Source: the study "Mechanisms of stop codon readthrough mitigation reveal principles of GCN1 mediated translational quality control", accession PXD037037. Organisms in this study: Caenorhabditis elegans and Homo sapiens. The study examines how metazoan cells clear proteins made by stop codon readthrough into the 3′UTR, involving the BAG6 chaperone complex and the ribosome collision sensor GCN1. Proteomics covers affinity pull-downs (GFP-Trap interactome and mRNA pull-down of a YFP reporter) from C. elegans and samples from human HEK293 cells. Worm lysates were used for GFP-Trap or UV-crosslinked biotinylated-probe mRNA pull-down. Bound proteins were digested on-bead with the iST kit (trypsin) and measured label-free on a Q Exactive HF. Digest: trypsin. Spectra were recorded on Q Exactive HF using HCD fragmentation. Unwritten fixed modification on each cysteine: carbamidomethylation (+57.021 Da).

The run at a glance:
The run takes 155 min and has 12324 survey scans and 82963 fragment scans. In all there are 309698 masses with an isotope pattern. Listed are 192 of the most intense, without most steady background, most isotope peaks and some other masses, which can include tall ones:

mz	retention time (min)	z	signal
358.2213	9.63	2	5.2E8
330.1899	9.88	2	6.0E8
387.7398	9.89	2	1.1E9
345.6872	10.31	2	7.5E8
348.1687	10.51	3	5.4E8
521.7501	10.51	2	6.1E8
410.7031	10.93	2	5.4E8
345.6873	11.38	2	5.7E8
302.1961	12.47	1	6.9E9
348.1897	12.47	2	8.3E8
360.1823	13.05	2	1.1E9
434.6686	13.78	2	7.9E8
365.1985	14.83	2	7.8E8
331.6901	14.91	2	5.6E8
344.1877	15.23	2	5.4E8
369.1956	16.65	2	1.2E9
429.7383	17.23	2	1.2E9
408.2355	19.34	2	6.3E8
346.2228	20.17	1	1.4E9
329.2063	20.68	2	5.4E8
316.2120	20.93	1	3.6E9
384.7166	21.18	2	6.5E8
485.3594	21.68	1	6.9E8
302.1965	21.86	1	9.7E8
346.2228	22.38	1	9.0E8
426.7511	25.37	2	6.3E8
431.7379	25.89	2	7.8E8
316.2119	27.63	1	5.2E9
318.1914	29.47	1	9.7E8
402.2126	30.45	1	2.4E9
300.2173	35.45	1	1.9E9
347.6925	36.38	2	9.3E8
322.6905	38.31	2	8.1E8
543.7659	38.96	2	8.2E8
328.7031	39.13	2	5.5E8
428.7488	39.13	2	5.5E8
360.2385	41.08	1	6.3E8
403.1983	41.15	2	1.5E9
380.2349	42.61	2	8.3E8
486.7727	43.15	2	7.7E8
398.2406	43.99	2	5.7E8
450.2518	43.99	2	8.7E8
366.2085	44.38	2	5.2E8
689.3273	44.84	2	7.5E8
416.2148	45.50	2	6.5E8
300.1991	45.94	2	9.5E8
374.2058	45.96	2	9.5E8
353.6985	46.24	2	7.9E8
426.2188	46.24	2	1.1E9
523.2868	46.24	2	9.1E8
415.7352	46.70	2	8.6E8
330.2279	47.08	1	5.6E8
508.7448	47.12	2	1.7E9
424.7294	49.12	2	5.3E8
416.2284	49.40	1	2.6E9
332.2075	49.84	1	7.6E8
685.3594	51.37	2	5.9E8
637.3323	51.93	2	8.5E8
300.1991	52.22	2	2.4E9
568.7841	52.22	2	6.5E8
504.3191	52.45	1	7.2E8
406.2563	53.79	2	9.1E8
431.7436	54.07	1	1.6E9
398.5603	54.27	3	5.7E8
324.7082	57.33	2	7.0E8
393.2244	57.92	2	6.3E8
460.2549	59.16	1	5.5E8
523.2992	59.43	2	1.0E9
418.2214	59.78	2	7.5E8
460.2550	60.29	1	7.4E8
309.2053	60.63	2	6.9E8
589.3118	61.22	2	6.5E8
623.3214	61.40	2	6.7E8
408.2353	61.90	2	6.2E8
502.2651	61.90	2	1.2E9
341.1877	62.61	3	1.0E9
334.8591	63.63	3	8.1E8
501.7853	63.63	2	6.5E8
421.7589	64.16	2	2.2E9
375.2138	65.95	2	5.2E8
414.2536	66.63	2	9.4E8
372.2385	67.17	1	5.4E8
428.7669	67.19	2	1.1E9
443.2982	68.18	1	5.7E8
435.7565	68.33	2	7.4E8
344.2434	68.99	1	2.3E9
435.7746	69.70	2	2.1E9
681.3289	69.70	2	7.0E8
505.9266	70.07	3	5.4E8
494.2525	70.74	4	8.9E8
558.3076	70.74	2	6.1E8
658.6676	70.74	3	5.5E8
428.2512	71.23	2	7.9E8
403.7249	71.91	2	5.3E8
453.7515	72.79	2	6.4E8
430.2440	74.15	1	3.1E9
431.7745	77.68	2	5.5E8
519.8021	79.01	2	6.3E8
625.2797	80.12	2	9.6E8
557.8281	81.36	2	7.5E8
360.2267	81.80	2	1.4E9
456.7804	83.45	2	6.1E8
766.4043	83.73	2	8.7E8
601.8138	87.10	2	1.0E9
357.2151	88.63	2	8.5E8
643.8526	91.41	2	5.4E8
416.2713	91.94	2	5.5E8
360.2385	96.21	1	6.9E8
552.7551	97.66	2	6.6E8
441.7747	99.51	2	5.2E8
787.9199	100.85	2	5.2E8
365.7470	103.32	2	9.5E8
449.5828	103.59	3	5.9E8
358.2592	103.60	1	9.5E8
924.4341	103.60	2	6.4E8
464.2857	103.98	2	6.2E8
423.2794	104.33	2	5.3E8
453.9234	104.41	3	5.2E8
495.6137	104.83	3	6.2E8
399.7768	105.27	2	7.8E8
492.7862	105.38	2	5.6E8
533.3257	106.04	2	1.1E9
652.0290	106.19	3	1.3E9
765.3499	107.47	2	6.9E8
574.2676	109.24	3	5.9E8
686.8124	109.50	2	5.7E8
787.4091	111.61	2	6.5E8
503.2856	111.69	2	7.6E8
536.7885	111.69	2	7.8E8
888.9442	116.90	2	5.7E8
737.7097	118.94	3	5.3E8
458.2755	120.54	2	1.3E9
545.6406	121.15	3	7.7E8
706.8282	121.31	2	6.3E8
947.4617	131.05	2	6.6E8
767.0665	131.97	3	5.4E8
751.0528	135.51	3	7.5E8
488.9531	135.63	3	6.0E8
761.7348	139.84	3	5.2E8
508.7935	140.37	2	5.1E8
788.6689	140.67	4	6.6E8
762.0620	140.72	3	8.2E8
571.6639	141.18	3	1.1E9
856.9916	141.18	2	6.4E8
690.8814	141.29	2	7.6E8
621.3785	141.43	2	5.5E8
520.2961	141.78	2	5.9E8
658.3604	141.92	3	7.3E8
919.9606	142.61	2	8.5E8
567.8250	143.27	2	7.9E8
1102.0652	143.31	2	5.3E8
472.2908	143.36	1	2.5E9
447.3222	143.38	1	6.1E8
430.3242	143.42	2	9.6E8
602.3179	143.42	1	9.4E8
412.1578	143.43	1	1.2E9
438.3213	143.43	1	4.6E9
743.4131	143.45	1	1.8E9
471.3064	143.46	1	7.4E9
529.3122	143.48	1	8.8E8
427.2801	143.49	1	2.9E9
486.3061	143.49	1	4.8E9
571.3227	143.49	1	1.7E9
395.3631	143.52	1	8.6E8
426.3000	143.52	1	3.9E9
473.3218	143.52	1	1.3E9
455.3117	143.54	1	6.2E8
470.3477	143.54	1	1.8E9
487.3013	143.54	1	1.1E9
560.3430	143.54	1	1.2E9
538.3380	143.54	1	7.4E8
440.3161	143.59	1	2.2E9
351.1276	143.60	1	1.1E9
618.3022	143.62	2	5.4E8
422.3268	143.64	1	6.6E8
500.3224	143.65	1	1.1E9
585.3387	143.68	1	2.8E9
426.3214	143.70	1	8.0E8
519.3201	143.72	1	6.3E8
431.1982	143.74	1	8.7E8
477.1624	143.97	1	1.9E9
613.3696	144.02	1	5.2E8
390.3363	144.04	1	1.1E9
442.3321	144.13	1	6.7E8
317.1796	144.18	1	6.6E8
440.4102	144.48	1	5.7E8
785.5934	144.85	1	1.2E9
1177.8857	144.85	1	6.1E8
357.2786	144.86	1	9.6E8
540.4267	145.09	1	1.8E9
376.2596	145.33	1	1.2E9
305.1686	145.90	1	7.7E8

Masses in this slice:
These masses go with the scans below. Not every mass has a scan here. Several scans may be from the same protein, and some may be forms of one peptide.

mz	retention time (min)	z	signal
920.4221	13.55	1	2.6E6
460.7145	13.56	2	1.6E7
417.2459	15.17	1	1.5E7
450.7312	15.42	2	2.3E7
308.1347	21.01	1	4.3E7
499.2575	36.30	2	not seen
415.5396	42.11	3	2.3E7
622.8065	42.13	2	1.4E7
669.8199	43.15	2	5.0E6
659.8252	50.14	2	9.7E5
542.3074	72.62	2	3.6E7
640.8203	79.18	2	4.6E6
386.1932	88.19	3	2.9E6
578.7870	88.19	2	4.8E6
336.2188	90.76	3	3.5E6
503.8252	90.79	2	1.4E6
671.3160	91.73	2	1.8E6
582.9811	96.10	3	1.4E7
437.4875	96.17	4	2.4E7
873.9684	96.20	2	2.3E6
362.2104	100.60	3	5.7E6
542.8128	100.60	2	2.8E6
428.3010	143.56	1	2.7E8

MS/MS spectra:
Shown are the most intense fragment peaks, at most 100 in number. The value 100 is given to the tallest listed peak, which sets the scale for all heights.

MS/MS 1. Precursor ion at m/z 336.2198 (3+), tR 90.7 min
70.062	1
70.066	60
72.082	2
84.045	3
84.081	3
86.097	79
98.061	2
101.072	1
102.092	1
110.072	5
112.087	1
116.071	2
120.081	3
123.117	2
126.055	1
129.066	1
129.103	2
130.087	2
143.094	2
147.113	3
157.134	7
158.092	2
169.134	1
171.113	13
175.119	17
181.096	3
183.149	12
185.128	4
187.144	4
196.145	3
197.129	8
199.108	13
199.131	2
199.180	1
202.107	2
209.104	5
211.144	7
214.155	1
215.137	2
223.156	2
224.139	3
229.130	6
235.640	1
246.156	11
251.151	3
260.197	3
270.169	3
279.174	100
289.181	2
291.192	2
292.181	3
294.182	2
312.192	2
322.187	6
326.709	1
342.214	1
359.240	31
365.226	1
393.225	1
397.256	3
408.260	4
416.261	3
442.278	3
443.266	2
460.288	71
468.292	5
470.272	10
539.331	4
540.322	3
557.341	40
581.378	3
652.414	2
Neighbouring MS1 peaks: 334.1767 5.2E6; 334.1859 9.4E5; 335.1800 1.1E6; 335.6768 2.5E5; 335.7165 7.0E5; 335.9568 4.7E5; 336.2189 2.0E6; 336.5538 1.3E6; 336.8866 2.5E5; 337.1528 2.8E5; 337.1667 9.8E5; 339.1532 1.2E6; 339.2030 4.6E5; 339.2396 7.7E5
Hits:
1. QLLALAHLK | near certain
Fragment annotation:
- 84.045: immonium Q-NH3
- 84.081: immonium K-NH3
- 86.097: immonium L/I
- 101.072: a1+
- 110.072: immonium H
- 129.103: y1-H2O+
- 130.087: y1-NH3+
- 147.113: y1+
- 199.131: y3++
- 214.155: a2+
- 224.139: b2-H2O+
- 260.197: y2+
- 291.192: y5++
- 326.709: y6++
- 365.226: b7-H2O++
- 397.256: y3+
- 408.260: b4-H2O+
- 468.292: y4+
- 581.378: y5+
- 652.414: y6+

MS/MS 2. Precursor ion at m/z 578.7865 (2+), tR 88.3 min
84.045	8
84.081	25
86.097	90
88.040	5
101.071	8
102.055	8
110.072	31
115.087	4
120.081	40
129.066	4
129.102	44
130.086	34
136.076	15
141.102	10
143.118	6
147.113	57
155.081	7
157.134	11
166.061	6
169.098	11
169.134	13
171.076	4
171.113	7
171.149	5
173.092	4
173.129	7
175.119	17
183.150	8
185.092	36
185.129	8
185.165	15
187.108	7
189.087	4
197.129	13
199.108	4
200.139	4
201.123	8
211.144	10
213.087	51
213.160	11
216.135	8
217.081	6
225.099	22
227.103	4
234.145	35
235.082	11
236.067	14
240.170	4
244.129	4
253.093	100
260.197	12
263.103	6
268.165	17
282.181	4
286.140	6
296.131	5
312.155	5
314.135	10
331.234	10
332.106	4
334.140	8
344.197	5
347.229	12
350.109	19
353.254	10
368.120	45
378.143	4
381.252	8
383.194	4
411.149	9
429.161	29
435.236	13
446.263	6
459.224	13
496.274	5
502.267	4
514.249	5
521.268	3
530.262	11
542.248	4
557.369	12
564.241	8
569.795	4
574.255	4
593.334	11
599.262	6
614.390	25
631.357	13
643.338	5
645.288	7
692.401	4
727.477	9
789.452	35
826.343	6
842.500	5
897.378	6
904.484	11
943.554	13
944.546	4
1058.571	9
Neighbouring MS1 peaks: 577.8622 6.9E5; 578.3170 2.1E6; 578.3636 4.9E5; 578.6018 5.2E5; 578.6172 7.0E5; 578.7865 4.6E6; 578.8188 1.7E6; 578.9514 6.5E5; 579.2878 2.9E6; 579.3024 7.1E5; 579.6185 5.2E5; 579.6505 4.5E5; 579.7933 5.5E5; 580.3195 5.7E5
Hits:
1. DHDPVFDALK | near certain
Fragment annotation:
- 84.081: immonium K-NH3
- 86.097: immonium L/I
- 88.040: a1+
- 110.072: immonium H
- 120.081: immonium F
- 129.102: y1-H2O+
- 130.086: y1-NH3+
- 147.113: y1+
- 157.134: int AL-CO
- 169.134: int PV-CO
- 185.092: int DP-CO
- 185.129: int AL
- 197.129: int PV
- 213.087: int DP
- 225.099: a2+
- 235.082: b2-H2O+
- 253.093: b2+
- 260.197: y2+
- 263.103: int FD
- 312.155: int DPV
- 331.234: y3+
- 334.140: int FDA
- 344.197: int PVF
- 350.109: b3-H2O+
- 368.120: b3+
- 446.263: y4+
- 459.224: int DPVF
- 521.268: y9++
- 530.262: int PVFDA
- 564.241: b5+
- 593.334: y5+
- 692.401: y6+
- 789.452: y7+
- 826.343: b7+
- 897.378: b8+
- 904.484: y8+

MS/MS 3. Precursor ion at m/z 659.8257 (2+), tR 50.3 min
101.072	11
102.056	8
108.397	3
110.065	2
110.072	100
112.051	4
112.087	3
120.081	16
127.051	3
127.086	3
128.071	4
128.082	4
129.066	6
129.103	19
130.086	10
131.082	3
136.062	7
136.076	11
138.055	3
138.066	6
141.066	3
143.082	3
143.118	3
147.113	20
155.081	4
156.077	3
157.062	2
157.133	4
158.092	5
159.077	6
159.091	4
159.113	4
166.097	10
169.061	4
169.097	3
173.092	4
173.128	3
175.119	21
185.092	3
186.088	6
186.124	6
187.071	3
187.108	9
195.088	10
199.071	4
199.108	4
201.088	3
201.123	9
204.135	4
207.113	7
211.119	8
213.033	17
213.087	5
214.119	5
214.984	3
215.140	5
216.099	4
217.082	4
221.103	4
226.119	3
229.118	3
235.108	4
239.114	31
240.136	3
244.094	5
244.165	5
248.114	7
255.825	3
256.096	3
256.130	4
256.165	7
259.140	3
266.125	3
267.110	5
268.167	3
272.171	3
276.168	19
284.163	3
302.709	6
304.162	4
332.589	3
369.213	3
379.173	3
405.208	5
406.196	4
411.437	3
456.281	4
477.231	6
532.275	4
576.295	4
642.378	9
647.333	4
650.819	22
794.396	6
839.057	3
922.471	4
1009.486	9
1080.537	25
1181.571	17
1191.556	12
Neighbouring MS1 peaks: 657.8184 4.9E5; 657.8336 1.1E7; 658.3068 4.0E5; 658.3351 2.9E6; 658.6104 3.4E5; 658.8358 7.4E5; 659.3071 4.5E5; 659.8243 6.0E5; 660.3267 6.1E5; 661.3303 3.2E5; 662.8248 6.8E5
Hits:
1. HTASQFLEETR | near certain
Fragment annotation:
- 101.072: immonium Q
- 102.056: immonium E
- 110.072: immonium H
- 112.087: immonium R-NH3
- 120.081: immonium F
- 131.082: int AS-CO
- 141.066: int AS-H2O
- 155.081: int TA-H2O
- 158.092: y1-NH3+
- 159.077: int AS
- 173.092: int TA
- 175.119: y1+
- 211.119: a2+
- 216.099: int SQ
- 221.103: b2-H2O+
- 239.114: b2+
- 259.140: y2-NH3+
- 276.168: y2+
- 379.173: b4-H2O+
- 405.208: y3+
- 647.333: y5+
- 650.819: precursor-H2O++
- 794.396: y6+
- 922.471: y7+
- 1009.486: y8+
- 1080.537: y9+
- 1181.571: y10+

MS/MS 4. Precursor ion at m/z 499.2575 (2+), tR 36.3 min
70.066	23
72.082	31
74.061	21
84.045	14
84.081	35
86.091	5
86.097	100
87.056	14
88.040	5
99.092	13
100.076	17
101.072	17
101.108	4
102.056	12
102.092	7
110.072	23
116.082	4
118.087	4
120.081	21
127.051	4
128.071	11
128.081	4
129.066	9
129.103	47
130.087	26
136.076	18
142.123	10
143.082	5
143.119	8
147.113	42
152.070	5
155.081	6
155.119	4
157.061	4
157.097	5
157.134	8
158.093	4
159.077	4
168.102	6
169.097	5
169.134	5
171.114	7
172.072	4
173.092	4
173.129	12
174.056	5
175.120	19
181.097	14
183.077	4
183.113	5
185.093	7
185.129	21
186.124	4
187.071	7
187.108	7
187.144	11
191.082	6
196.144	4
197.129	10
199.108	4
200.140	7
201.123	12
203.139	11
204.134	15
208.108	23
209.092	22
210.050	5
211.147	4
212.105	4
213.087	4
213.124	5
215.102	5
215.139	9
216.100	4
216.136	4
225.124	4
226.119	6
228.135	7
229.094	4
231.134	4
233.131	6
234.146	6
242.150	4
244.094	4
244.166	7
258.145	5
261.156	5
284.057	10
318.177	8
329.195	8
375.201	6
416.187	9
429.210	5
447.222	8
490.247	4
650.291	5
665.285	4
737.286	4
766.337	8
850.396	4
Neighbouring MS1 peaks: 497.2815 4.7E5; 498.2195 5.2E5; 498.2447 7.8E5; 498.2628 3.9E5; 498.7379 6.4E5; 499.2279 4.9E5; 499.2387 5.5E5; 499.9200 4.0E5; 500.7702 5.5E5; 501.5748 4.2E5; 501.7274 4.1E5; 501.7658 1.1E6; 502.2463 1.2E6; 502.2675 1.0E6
Hits: no confident match

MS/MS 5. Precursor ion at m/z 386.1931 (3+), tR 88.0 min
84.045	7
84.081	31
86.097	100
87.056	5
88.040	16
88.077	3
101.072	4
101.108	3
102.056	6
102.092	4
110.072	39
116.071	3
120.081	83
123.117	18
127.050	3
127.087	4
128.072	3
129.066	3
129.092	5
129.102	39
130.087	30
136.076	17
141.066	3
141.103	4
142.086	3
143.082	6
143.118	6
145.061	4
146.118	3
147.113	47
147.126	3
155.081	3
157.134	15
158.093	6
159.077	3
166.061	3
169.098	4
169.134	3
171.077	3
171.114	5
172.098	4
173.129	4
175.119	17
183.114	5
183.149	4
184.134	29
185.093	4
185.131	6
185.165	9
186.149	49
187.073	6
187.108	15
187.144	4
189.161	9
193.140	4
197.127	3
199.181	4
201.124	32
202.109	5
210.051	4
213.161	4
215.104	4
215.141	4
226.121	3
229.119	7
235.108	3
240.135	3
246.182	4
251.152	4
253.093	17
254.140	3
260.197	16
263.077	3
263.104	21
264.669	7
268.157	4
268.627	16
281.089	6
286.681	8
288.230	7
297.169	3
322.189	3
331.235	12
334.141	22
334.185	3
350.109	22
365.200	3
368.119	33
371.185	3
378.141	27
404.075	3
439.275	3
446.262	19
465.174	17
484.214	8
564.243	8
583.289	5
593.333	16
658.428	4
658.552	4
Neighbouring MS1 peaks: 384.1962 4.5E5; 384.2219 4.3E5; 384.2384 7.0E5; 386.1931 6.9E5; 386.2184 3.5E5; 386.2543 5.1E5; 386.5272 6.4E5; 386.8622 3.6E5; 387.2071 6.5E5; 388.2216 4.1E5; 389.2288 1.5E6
Same neutral mass as scan 2, in a different charge state and at about the same time. Recurring here: that scan's b2+, b3+, b5+, y1+, y2+, y3+, y4+ and y5+.
Hits:
1. DHDPVFDALK | near certain
Fragment annotation:
- 84.081: immonium K-NH3
- 86.097: immonium L/I
- 88.040: a1+
- 101.108: immonium K
- 110.072: immonium H
- 120.081: immonium F
- 127.050: b2++
- 129.102: y1-H2O+
- 130.087: y1-NH3+
- 147.113: y1+
- 157.134: int AL-CO
- 159.077: int DA-CO
- 169.134: int PV-CO
- 185.131: int AL
- 187.073: int DA
- 197.127: int PV
- 235.108: int FD-CO
- 253.093: b2+
- 260.197: y2+
- 263.104: int FD
- 297.169: y5++
- 331.235: y3+
- 334.141: int FDA
- 350.109: b3-H2O+
- 368.119: b3+
- 446.262: y4+
- 465.174: b4+
- 564.243: b5+
- 593.333: y5+

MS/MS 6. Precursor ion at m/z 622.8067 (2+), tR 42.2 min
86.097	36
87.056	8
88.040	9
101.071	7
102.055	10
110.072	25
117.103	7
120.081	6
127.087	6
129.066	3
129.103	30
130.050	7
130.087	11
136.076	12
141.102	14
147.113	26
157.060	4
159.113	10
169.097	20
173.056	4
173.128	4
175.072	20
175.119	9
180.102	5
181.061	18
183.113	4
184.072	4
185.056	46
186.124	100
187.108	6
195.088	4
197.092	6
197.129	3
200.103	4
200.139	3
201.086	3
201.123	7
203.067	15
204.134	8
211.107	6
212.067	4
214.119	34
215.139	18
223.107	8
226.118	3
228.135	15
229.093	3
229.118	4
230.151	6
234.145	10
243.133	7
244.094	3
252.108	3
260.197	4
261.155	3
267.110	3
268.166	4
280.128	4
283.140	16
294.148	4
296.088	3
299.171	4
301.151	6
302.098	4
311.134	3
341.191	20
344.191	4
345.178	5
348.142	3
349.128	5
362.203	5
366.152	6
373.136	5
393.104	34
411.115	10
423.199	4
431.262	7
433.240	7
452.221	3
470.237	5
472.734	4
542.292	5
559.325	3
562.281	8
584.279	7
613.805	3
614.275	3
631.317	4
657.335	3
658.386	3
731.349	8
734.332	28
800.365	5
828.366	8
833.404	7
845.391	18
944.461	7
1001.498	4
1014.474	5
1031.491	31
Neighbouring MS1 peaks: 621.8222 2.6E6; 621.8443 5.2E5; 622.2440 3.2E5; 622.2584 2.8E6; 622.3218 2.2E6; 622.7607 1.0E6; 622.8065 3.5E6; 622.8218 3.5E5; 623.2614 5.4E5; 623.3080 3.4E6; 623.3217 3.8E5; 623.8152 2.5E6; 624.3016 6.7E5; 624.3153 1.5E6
Hits:
1. NVSVNFNEHGK | near certain
Fragment annotation:
- 87.056: a1+
- 102.055: immonium E
- 110.072: immonium H
- 120.081: immonium F
- 129.103: y1-H2O+
- 130.087: y1-NH3+
- 147.113: y1+
- 186.124: a2+
- 187.108: y2-NH3+
- 197.092: b2-NH3+
- 204.134: y2+
- 214.119: b2+
- 283.140: b3-H2O+
- 301.151: b3+
- 341.191: y3+
- 423.199: y7++
- 452.221: y4-H2O+
- 470.237: y4+
- 472.734: y8++
- 584.279: y5+
- 613.805: precursor-H2O++
- 731.349: y6+
- 828.366: y7-NH3+
- 845.391: y7+
- 944.461: y8+
- 1014.474: y9-NH3+
- 1031.491: y9+

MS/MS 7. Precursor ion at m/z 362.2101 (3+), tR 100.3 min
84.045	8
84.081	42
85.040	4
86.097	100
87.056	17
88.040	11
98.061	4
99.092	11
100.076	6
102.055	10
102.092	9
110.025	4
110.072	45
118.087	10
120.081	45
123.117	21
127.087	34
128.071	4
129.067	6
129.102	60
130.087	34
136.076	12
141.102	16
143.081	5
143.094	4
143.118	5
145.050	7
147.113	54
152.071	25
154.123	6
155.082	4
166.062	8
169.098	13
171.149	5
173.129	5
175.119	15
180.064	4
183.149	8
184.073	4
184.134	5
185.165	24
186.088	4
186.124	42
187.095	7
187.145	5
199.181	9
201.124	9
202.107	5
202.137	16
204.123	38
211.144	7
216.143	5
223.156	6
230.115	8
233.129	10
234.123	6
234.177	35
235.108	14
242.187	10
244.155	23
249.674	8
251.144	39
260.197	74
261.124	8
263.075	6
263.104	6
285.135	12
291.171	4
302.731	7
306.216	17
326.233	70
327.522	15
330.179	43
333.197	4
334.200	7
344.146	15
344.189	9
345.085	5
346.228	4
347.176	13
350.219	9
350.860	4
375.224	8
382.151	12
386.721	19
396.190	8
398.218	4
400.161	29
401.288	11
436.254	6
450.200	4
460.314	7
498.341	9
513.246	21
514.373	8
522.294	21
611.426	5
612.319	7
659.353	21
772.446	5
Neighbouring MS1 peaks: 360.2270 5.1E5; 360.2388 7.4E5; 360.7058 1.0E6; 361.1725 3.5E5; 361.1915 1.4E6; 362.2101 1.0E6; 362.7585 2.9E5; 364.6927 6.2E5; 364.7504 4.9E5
Hits:
1. NVVIHFDLK | near certain
Fragment annotation:
- 84.081: immonium K-NH3
- 86.097: immonium L/I
- 87.056: a1+
- 88.040: immonium D
- 110.072: immonium H
- 120.081: immonium F
- 129.102: y1-H2O+
- 130.087: y1-NH3+
- 147.113: y1+
- 186.124: a2+
- 242.187: y2-H2O+
- 260.197: y2+
- 291.171: y7+++
- 330.179: y5++
- 350.219: int VIH
- 375.224: y3+
- 386.721: y6++
- 398.218: int IHF
- 400.161: int HFD
- 436.254: y7++
- 513.246: int IHFD
- 522.294: y4+
- 659.353: y5+
- 772.446: y6+

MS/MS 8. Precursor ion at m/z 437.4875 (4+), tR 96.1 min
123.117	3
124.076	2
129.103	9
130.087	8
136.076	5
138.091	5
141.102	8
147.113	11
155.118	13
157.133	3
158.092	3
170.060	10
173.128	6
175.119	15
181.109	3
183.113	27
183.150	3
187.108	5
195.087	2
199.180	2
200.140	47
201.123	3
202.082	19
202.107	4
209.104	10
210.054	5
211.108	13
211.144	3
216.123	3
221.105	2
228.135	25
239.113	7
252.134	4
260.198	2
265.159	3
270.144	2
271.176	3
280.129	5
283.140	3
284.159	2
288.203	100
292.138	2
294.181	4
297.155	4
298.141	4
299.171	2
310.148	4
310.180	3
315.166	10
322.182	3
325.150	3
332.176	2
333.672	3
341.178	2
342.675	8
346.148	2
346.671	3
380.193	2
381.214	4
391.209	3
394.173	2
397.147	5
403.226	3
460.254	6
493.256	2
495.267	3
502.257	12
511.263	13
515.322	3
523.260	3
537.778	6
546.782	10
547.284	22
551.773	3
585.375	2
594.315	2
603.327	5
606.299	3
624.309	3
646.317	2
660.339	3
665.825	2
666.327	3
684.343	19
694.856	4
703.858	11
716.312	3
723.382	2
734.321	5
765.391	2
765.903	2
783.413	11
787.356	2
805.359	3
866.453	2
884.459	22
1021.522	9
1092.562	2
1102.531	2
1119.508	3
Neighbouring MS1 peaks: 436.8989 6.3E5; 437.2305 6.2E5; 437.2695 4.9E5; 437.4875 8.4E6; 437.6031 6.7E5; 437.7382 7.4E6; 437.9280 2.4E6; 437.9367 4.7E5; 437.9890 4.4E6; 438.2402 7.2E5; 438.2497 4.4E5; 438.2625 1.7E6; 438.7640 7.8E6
Hits:
1. INLSNLAHTVHSGDLR | near certain
Fragment annotation:
- 158.092: y1-NH3+
- 173.128: int LS-CO
- 175.119: y1+
- 181.109: int AH-CO
- 183.113: int LS-H2O
- 200.140: a2+
- 201.123: int LS
- 202.082: int SN
- 209.104: int AH
- 211.108: b2-NH3+
- 221.105: int HT-H2O
- 228.135: b2+
- 239.113: int HT
- 271.176: y2-NH3+
- 288.203: y2+
- 297.155: int NLS-H2O
- 299.171: int NLA
- 315.166: int NLS
- 333.672: y6-H2O++
- 341.178: y9+++
- 342.675: y6++
- 397.147: int HSGD
- 403.226: y3+
- 460.254: y4+
- 502.257: y9-H2O++
- 511.263: y9++
- 537.778: y10-H2O++
- 546.782: y10++
- 547.284: y5+
- 594.315: y11-H2O++
- 603.327: y11++
- 660.339: y12++
- 666.327: y6-H2O+
- 684.343: y6+
- 694.856: y13-H2O++
- 703.858: y13++
- 783.413: y7+
- 866.453: y8-H2O+
- 884.459: y8+
- 1021.522: y9+
- 1092.562: y10+

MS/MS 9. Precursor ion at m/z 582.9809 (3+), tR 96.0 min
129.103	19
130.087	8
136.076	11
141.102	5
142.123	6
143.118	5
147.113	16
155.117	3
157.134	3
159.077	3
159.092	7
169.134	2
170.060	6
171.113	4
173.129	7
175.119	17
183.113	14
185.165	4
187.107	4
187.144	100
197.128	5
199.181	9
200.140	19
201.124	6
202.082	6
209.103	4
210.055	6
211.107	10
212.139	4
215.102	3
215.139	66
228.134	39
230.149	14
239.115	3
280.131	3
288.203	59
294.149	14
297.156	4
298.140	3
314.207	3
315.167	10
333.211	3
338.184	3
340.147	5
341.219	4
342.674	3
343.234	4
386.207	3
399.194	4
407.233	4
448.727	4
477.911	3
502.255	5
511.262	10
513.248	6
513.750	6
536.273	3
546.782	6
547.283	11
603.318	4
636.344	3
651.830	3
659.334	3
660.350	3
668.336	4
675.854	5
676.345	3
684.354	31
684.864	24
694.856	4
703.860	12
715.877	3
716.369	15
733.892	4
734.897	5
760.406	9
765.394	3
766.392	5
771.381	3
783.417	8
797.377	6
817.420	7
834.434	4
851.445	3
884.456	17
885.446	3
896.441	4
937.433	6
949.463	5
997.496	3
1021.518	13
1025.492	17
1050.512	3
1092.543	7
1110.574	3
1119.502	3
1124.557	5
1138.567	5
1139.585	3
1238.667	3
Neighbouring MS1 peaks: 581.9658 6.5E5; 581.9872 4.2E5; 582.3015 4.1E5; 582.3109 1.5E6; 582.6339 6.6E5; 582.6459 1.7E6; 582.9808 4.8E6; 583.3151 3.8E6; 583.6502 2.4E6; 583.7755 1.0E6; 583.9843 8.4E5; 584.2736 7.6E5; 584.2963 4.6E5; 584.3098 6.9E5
Same neutral mass as scan 8, at another charge and at about the same time. Shared peaks include scan 8's y8+, y9+, y9++, y10+, y10++, y11++, y12++ and y13++.
Hits:
1. INLSNLAHTVHSGDLR | near certain
Fragment annotation:
- 175.119: y1+
- 200.140: a2+
- 211.107: b2-NH3+
- 228.134: b2+
- 288.203: y2+
- 297.156: int NLS-H2O
- 315.167: int NLS
- 338.184: int HTV
- 341.219: b3+
- 342.674: y6++
- 386.207: y3-NH3+
- 502.255: y9-H2O++
- 511.262: y9++
- 546.782: y10++
- 547.283: y5+
- 603.318: y11++
- 651.830: y12-NH3++
- 660.350: y12++
- 694.856: y13-H2O++
- 703.860: y13++
- 760.406: y14++
- 765.394: y7-H2O+
- 766.392: y7-NH3+
- 783.417: y7+
- 817.420: y15++
- 884.456: y8+
- 1021.518: y9+
- 1092.543: y10+

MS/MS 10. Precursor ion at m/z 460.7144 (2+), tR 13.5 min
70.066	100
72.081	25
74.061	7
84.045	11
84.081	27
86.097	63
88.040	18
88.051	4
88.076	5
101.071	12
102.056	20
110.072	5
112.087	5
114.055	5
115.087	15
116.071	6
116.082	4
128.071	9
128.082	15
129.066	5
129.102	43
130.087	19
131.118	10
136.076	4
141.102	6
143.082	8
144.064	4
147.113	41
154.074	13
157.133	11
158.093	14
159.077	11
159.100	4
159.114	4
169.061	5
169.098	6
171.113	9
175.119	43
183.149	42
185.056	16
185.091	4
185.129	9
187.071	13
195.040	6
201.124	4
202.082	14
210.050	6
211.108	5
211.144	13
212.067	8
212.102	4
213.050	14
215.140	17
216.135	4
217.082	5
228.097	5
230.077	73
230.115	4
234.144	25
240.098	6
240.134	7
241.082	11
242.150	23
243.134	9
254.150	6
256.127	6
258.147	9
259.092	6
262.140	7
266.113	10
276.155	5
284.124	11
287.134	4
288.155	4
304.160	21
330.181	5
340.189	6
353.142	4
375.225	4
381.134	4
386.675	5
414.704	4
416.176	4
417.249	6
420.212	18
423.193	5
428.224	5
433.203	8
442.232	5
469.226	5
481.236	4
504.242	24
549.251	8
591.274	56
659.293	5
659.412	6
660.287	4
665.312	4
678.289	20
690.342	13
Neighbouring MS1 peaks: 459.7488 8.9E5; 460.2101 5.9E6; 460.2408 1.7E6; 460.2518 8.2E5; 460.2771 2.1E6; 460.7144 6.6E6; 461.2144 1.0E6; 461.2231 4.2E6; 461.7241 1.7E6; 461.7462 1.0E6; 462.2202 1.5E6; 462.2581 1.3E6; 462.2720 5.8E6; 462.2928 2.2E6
Hits:
1. DNVSAEER at M+1 | near certain
Fragment annotation:
- 72.081: immonium V
- 84.045: immonium E-H2O
- 88.040: a1+
- 102.056: immonium E
- 112.087: immonium R-NH3
- 158.093: y1-NH3+
- 175.119: y1+
- 202.082: a2+
- 212.067: b2-H2O+
- 213.050: b2-NH3+
- 230.077: b2+
- 240.134: int VSA-H2O
- 258.147: int VSA
- 287.134: y2-NH3+
- 304.160: y2+
- 416.176: b4+
- 433.203: y3+
- 504.242: y4+
- 591.274: y5+
- 690.342: y6+

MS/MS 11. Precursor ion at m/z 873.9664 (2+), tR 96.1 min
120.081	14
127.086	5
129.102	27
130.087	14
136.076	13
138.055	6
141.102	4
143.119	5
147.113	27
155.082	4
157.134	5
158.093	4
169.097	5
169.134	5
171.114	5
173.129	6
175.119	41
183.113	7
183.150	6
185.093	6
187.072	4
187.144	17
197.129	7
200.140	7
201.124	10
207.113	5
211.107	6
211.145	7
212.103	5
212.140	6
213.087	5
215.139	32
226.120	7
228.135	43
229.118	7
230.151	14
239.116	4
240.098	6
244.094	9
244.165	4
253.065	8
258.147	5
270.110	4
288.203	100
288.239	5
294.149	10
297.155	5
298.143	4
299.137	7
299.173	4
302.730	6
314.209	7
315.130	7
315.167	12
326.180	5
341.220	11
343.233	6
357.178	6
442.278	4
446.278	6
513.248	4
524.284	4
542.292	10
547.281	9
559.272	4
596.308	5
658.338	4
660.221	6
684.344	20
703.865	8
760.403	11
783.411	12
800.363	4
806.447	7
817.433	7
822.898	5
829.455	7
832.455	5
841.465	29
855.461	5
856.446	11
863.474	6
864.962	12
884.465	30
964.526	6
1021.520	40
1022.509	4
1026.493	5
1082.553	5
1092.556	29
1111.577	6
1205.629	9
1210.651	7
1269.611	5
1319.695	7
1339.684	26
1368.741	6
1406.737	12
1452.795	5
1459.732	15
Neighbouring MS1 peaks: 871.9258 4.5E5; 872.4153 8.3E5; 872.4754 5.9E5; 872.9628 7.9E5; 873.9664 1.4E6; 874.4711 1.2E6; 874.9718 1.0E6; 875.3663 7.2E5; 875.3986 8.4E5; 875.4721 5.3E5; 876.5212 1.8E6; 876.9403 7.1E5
Same neutral mass as scan 9, at another charge and at about the same time. Recurring here: that scan's y5+, y7+, y8+, y9+, y10+, y13++, y14++ and y15++.
Hits:
1. INLSNLAHTVHSGDLR | near certain
Fragment annotation:
- 158.093: y1-NH3+
- 173.129: int LS-CO
- 175.119: y1+
- 183.113: int LS-H2O
- 200.140: a2+
- 201.124: int LS
- 211.107: b2-NH3+
- 228.135: b2+
- 229.118: int DL
- 239.116: int HT
- 288.203: y2+
- 297.155: int NLS-H2O
- 299.173: int NLA
- 315.167: int NLS
- 341.220: b3+
- 524.284: b5-H2O+
- 542.292: b5+
- 547.281: y5+
- 684.344: y6+
- 703.865: y13++
- 760.403: y14++
- 783.411: y7+
- 817.433: y15++
- 863.474: b8+
- 864.962: precursor-H2O++
- 884.465: y8+
- 964.526: b9+
- 1021.520: y9+
- 1092.556: y10+
- 1205.629: y11+
- 1319.695: y12+
- 1406.737: y13+
- 1459.732: b14+

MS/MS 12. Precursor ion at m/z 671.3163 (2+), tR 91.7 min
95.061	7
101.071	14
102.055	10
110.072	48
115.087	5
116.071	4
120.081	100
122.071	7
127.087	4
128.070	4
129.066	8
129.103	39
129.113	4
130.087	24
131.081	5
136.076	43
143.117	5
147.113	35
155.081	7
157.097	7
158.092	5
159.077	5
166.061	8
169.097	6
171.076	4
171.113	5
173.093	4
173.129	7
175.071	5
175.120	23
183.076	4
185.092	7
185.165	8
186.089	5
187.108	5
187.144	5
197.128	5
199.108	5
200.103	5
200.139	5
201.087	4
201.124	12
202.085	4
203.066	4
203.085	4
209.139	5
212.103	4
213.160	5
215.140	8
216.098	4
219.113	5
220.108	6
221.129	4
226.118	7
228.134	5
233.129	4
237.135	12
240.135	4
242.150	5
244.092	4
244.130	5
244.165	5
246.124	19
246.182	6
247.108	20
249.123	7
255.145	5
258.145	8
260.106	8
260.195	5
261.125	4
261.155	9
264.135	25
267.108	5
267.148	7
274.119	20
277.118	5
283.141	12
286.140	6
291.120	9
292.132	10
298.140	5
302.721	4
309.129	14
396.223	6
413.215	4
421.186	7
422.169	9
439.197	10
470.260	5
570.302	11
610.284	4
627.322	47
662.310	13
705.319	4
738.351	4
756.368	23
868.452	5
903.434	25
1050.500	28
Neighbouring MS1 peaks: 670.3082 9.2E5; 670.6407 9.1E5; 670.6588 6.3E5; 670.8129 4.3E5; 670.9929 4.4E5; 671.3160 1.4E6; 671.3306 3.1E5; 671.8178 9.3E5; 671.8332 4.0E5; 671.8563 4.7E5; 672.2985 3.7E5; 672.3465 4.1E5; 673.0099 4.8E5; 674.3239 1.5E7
Hits:
1. QYFFEGPSGGPR | near certain
Fragment annotation:
- 101.071: a1+
- 102.055: immonium E
- 120.081: immonium F
- 127.087: int GP-CO
- 129.113: immonium R
- 136.076: immonium Y
- 155.081: int GP
- 157.097: int PS-CO
- 158.092: y1-NH3+
- 175.120: y1+
- 185.092: int PS
- 212.103: int GGP
- 249.123: int FE-CO
- 255.145: y2-NH3+
- 264.135: a2+
- 274.119: b2-H2O+
- 277.118: int FE
- 292.132: b2+
- 421.186: b3-H2O+
- 422.169: b3-NH3+
- 439.197: b3+
- 570.302: y6+
- 627.322: y7+
- 662.310: precursor-H2O++
- 738.351: y8-H2O+
- 756.368: y8+
- 903.434: y9+
- 1050.500: y10+

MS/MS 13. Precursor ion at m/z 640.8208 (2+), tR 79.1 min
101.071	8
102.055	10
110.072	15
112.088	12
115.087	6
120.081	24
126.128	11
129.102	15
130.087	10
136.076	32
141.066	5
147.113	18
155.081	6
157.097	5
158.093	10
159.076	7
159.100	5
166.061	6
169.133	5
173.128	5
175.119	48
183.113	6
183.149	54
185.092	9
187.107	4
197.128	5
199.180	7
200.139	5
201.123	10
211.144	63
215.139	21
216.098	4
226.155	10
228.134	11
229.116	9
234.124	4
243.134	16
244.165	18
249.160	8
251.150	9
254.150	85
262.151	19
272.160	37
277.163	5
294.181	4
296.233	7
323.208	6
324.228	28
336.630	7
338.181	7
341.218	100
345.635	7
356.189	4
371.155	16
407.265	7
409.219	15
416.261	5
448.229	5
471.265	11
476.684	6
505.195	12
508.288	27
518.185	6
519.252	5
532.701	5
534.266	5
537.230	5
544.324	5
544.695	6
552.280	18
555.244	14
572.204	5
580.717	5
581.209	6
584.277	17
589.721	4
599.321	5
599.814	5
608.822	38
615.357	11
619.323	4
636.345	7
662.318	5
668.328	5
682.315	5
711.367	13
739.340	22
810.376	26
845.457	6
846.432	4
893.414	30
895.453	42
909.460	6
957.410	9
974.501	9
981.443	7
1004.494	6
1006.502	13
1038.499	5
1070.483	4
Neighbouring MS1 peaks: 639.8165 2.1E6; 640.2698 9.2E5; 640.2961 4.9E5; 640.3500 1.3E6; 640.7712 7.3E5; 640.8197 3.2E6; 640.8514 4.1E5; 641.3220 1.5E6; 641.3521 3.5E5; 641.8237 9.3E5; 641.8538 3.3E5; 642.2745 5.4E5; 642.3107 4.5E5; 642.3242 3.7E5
Hits:
1. LEEFM[Oxidation]AQLQR | very likely
Fragment annotation:
- 101.071: immonium Q
- 102.055: immonium E
- 112.088: immonium R-NH3
- 120.081: immonium F
- 158.093: y1-NH3+
- 175.119: y1+
- 215.139: a2+
- 243.134: b2+
- 416.261: y3+
- 519.252: b4+
- 544.324: y4+
- 552.280: y9-CH4SO++
- 584.277: y9++
- 608.822: precursor-CH4SO++
- 615.357: y5+
- 909.460: y7+
- 974.501: y8-CH4SO+
- 1038.499: y8+

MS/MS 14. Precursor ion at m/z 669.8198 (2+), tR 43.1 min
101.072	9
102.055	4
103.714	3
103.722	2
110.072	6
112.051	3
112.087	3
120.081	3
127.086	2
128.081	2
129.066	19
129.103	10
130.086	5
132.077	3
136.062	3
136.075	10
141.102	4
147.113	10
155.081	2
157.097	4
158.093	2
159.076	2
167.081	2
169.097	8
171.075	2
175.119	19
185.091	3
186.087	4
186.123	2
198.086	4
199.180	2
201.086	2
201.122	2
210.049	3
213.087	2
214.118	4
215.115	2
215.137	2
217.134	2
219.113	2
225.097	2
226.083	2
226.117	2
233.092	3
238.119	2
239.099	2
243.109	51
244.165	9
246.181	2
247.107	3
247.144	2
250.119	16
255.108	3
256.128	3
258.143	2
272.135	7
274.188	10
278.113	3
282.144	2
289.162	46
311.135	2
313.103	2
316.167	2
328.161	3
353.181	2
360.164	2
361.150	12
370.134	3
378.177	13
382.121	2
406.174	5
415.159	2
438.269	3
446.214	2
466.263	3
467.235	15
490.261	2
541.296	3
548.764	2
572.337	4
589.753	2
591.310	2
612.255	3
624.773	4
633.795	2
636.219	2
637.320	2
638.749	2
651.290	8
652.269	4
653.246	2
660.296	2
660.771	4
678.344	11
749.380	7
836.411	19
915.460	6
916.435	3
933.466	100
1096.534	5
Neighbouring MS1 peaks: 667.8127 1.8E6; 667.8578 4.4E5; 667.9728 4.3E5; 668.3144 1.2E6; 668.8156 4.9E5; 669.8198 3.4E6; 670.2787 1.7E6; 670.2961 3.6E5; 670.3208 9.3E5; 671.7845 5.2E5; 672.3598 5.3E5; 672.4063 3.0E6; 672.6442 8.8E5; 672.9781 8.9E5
Hits:
1. GANYPSASTSEVR | near certain
Fragment annotation:
- 101.072: a2+
- 102.055: immonium E
- 112.087: immonium R-NH3
- 129.066: b2+
- 136.075: immonium Y
- 157.097: int PS-CO
- 158.093: y1-NH3+
- 159.076: int SA
- 167.081: int PS-H2O
- 175.119: y1+
- 185.091: int PS
- 186.087: int AN
- 215.115: a3+
- 225.097: b3-H2O+
- 226.083: b3-NH3+
- 238.119: int PSA-H2O
- 243.109: b3+
- 250.119: int NY-CO
- 256.128: int PSA
- 274.188: y2+
- 278.113: int NY
- 378.177: a4+
- 406.174: b4+
- 467.235: y9++
- 490.261: y4+
- 548.764: y10++
- 591.310: y5+
- 678.344: y6+
- 749.380: y7+
- 836.411: y8+
- 915.460: y9-H2O+
- 916.435: y9-NH3+
- 933.466: y9+
- 1096.534: y10+

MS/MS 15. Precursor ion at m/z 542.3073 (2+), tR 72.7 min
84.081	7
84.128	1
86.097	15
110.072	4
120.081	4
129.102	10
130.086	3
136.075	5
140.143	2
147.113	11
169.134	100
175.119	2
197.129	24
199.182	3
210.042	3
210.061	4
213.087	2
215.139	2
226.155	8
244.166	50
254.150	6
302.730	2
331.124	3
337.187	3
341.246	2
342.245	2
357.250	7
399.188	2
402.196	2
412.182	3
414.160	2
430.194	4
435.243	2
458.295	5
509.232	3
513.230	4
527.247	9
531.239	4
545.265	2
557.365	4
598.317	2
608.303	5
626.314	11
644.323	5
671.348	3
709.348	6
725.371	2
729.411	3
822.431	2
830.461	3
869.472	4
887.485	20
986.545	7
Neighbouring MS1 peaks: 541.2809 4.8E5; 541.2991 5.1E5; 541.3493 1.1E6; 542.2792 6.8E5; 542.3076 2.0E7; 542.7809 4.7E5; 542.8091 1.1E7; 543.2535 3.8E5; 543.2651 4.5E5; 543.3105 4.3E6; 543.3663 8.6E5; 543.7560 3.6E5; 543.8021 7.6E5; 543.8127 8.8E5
Hits:
1. PVGTGDVTLPK | near certain
Fragment annotation:
- 84.081: immonium K-NH3
- 86.097: immonium L/I
- 129.102: y1-H2O+
- 130.086: y1-NH3+
- 147.113: y1+
- 169.134: a2+
- 197.129: b2+
- 215.139: int TL
- 226.155: a3+
- 244.166: y2+
- 254.150: b3+
- 331.124: int GTGD
- 337.187: b4-H2O+
- 357.250: y3+
- 435.243: y9-H2O++
- 458.295: y4+
- 509.232: b6-H2O+
- 527.247: b6+
- 557.365: y5+
- 598.317: a7+
- 608.303: b7-H2O+
- 626.314: b7+
- 709.348: b8-H2O+
- 729.411: y7+
- 822.431: b9-H2O+
- 830.461: y8+
- 869.472: y9-H2O+
- 887.485: y9+
- 986.545: y10+

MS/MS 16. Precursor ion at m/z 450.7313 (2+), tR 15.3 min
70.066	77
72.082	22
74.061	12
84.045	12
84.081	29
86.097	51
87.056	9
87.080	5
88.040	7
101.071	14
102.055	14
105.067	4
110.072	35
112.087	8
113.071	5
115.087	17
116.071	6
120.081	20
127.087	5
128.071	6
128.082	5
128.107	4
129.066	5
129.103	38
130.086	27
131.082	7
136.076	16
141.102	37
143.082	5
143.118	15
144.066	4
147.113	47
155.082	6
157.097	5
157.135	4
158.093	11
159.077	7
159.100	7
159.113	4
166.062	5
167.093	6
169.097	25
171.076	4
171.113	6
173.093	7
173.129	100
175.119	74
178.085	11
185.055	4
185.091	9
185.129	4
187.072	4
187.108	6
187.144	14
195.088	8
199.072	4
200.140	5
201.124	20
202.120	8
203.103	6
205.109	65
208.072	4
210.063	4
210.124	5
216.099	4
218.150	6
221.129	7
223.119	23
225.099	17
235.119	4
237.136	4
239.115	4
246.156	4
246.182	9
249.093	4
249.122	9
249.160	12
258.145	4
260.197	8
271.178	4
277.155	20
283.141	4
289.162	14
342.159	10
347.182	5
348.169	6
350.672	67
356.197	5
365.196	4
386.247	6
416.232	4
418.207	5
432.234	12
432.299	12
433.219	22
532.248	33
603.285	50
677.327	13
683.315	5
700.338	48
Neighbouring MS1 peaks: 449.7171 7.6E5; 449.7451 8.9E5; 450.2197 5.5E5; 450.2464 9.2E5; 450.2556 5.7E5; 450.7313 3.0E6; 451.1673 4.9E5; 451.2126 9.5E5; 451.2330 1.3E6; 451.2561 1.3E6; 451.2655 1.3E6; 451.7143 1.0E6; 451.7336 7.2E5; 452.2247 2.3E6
Hits:
1. SIPANENR | near certain
Fragment annotation:
- 70.066: immonium P
- 84.045: immonium E-H2O
- 86.097: immonium L/I
- 87.056: immonium N
- 102.055: immonium E
- 112.087: immonium R-NH3
- 158.093: y1-NH3+
- 173.129: a2+
- 175.119: y1+
- 201.124: b2+
- 283.141: int PAN
- 289.162: y2+
- 342.159: y6-NH3++
- 350.672: y6++
- 418.207: y3+
- 532.248: y4+
- 603.285: y5+
- 683.315: y6-NH3+
- 700.338: y6+

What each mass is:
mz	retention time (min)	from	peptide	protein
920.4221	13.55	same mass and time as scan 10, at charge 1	DNVSAEER at M+1	eat-3
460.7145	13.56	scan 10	DNVSAEER at M+1	eat-3
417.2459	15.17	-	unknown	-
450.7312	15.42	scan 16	SIPANENR	aly-1
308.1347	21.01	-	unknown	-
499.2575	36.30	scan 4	unknown	-
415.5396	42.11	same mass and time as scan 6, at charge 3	NVSVNFNEHGK	aly-1
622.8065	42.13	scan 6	NVSVNFNEHGK	aly-1
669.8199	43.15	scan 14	GANYPSASTSEVR	hex-2
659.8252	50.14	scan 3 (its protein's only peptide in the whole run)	HTASQFLEETR	perm-5 (rests on one peptide)
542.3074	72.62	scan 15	PVGTGDVTLPK	aly-1
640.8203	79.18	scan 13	LEEFM[Oxidation]AQLQR	eat-3
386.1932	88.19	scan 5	DHDPVFDALK	eat-3
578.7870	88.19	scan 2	DHDPVFDALK	eat-3
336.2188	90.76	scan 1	QLLALAHLK	hex-2
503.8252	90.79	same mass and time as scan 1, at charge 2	QLLALAHLK	hex-2
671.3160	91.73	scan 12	QYFFEGPSGGPR	cfp-1
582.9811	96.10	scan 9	INLSNLAHTVHSGDLR	aly-1
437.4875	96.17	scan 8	INLSNLAHTVHSGDLR	aly-1
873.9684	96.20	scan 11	INLSNLAHTVHSGDLR	aly-1
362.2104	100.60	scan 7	NVVIHFDLK	hex-2
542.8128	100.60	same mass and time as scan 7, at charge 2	NVVIHFDLK	hex-2
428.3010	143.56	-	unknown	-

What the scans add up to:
- Scans 1, 7 and 14: 3 peptides of beta-N-acetylhexosaminidase (hex-2, G5EFL1). These scans cover residues 113-121, 279-287 and 364-376 of its 596 residues.
- Scans 2, 5, 10 and 13: 3 peptides of Dynamin-like GTPase OPA1, mitochondrial (eat-3, Q18965). These scans cover residues 205-212, 693-702 and 952-961 of its 964 residues.
- Scans 6, 8, 9, 11, 15 and 16: 4 peptides of Chromatin target of PRMT1 protein C-terminal domain-containing protein (aly-1, Q17561). These scans cover residues 63-70, 74-89 and 99-120 of its 223 residues.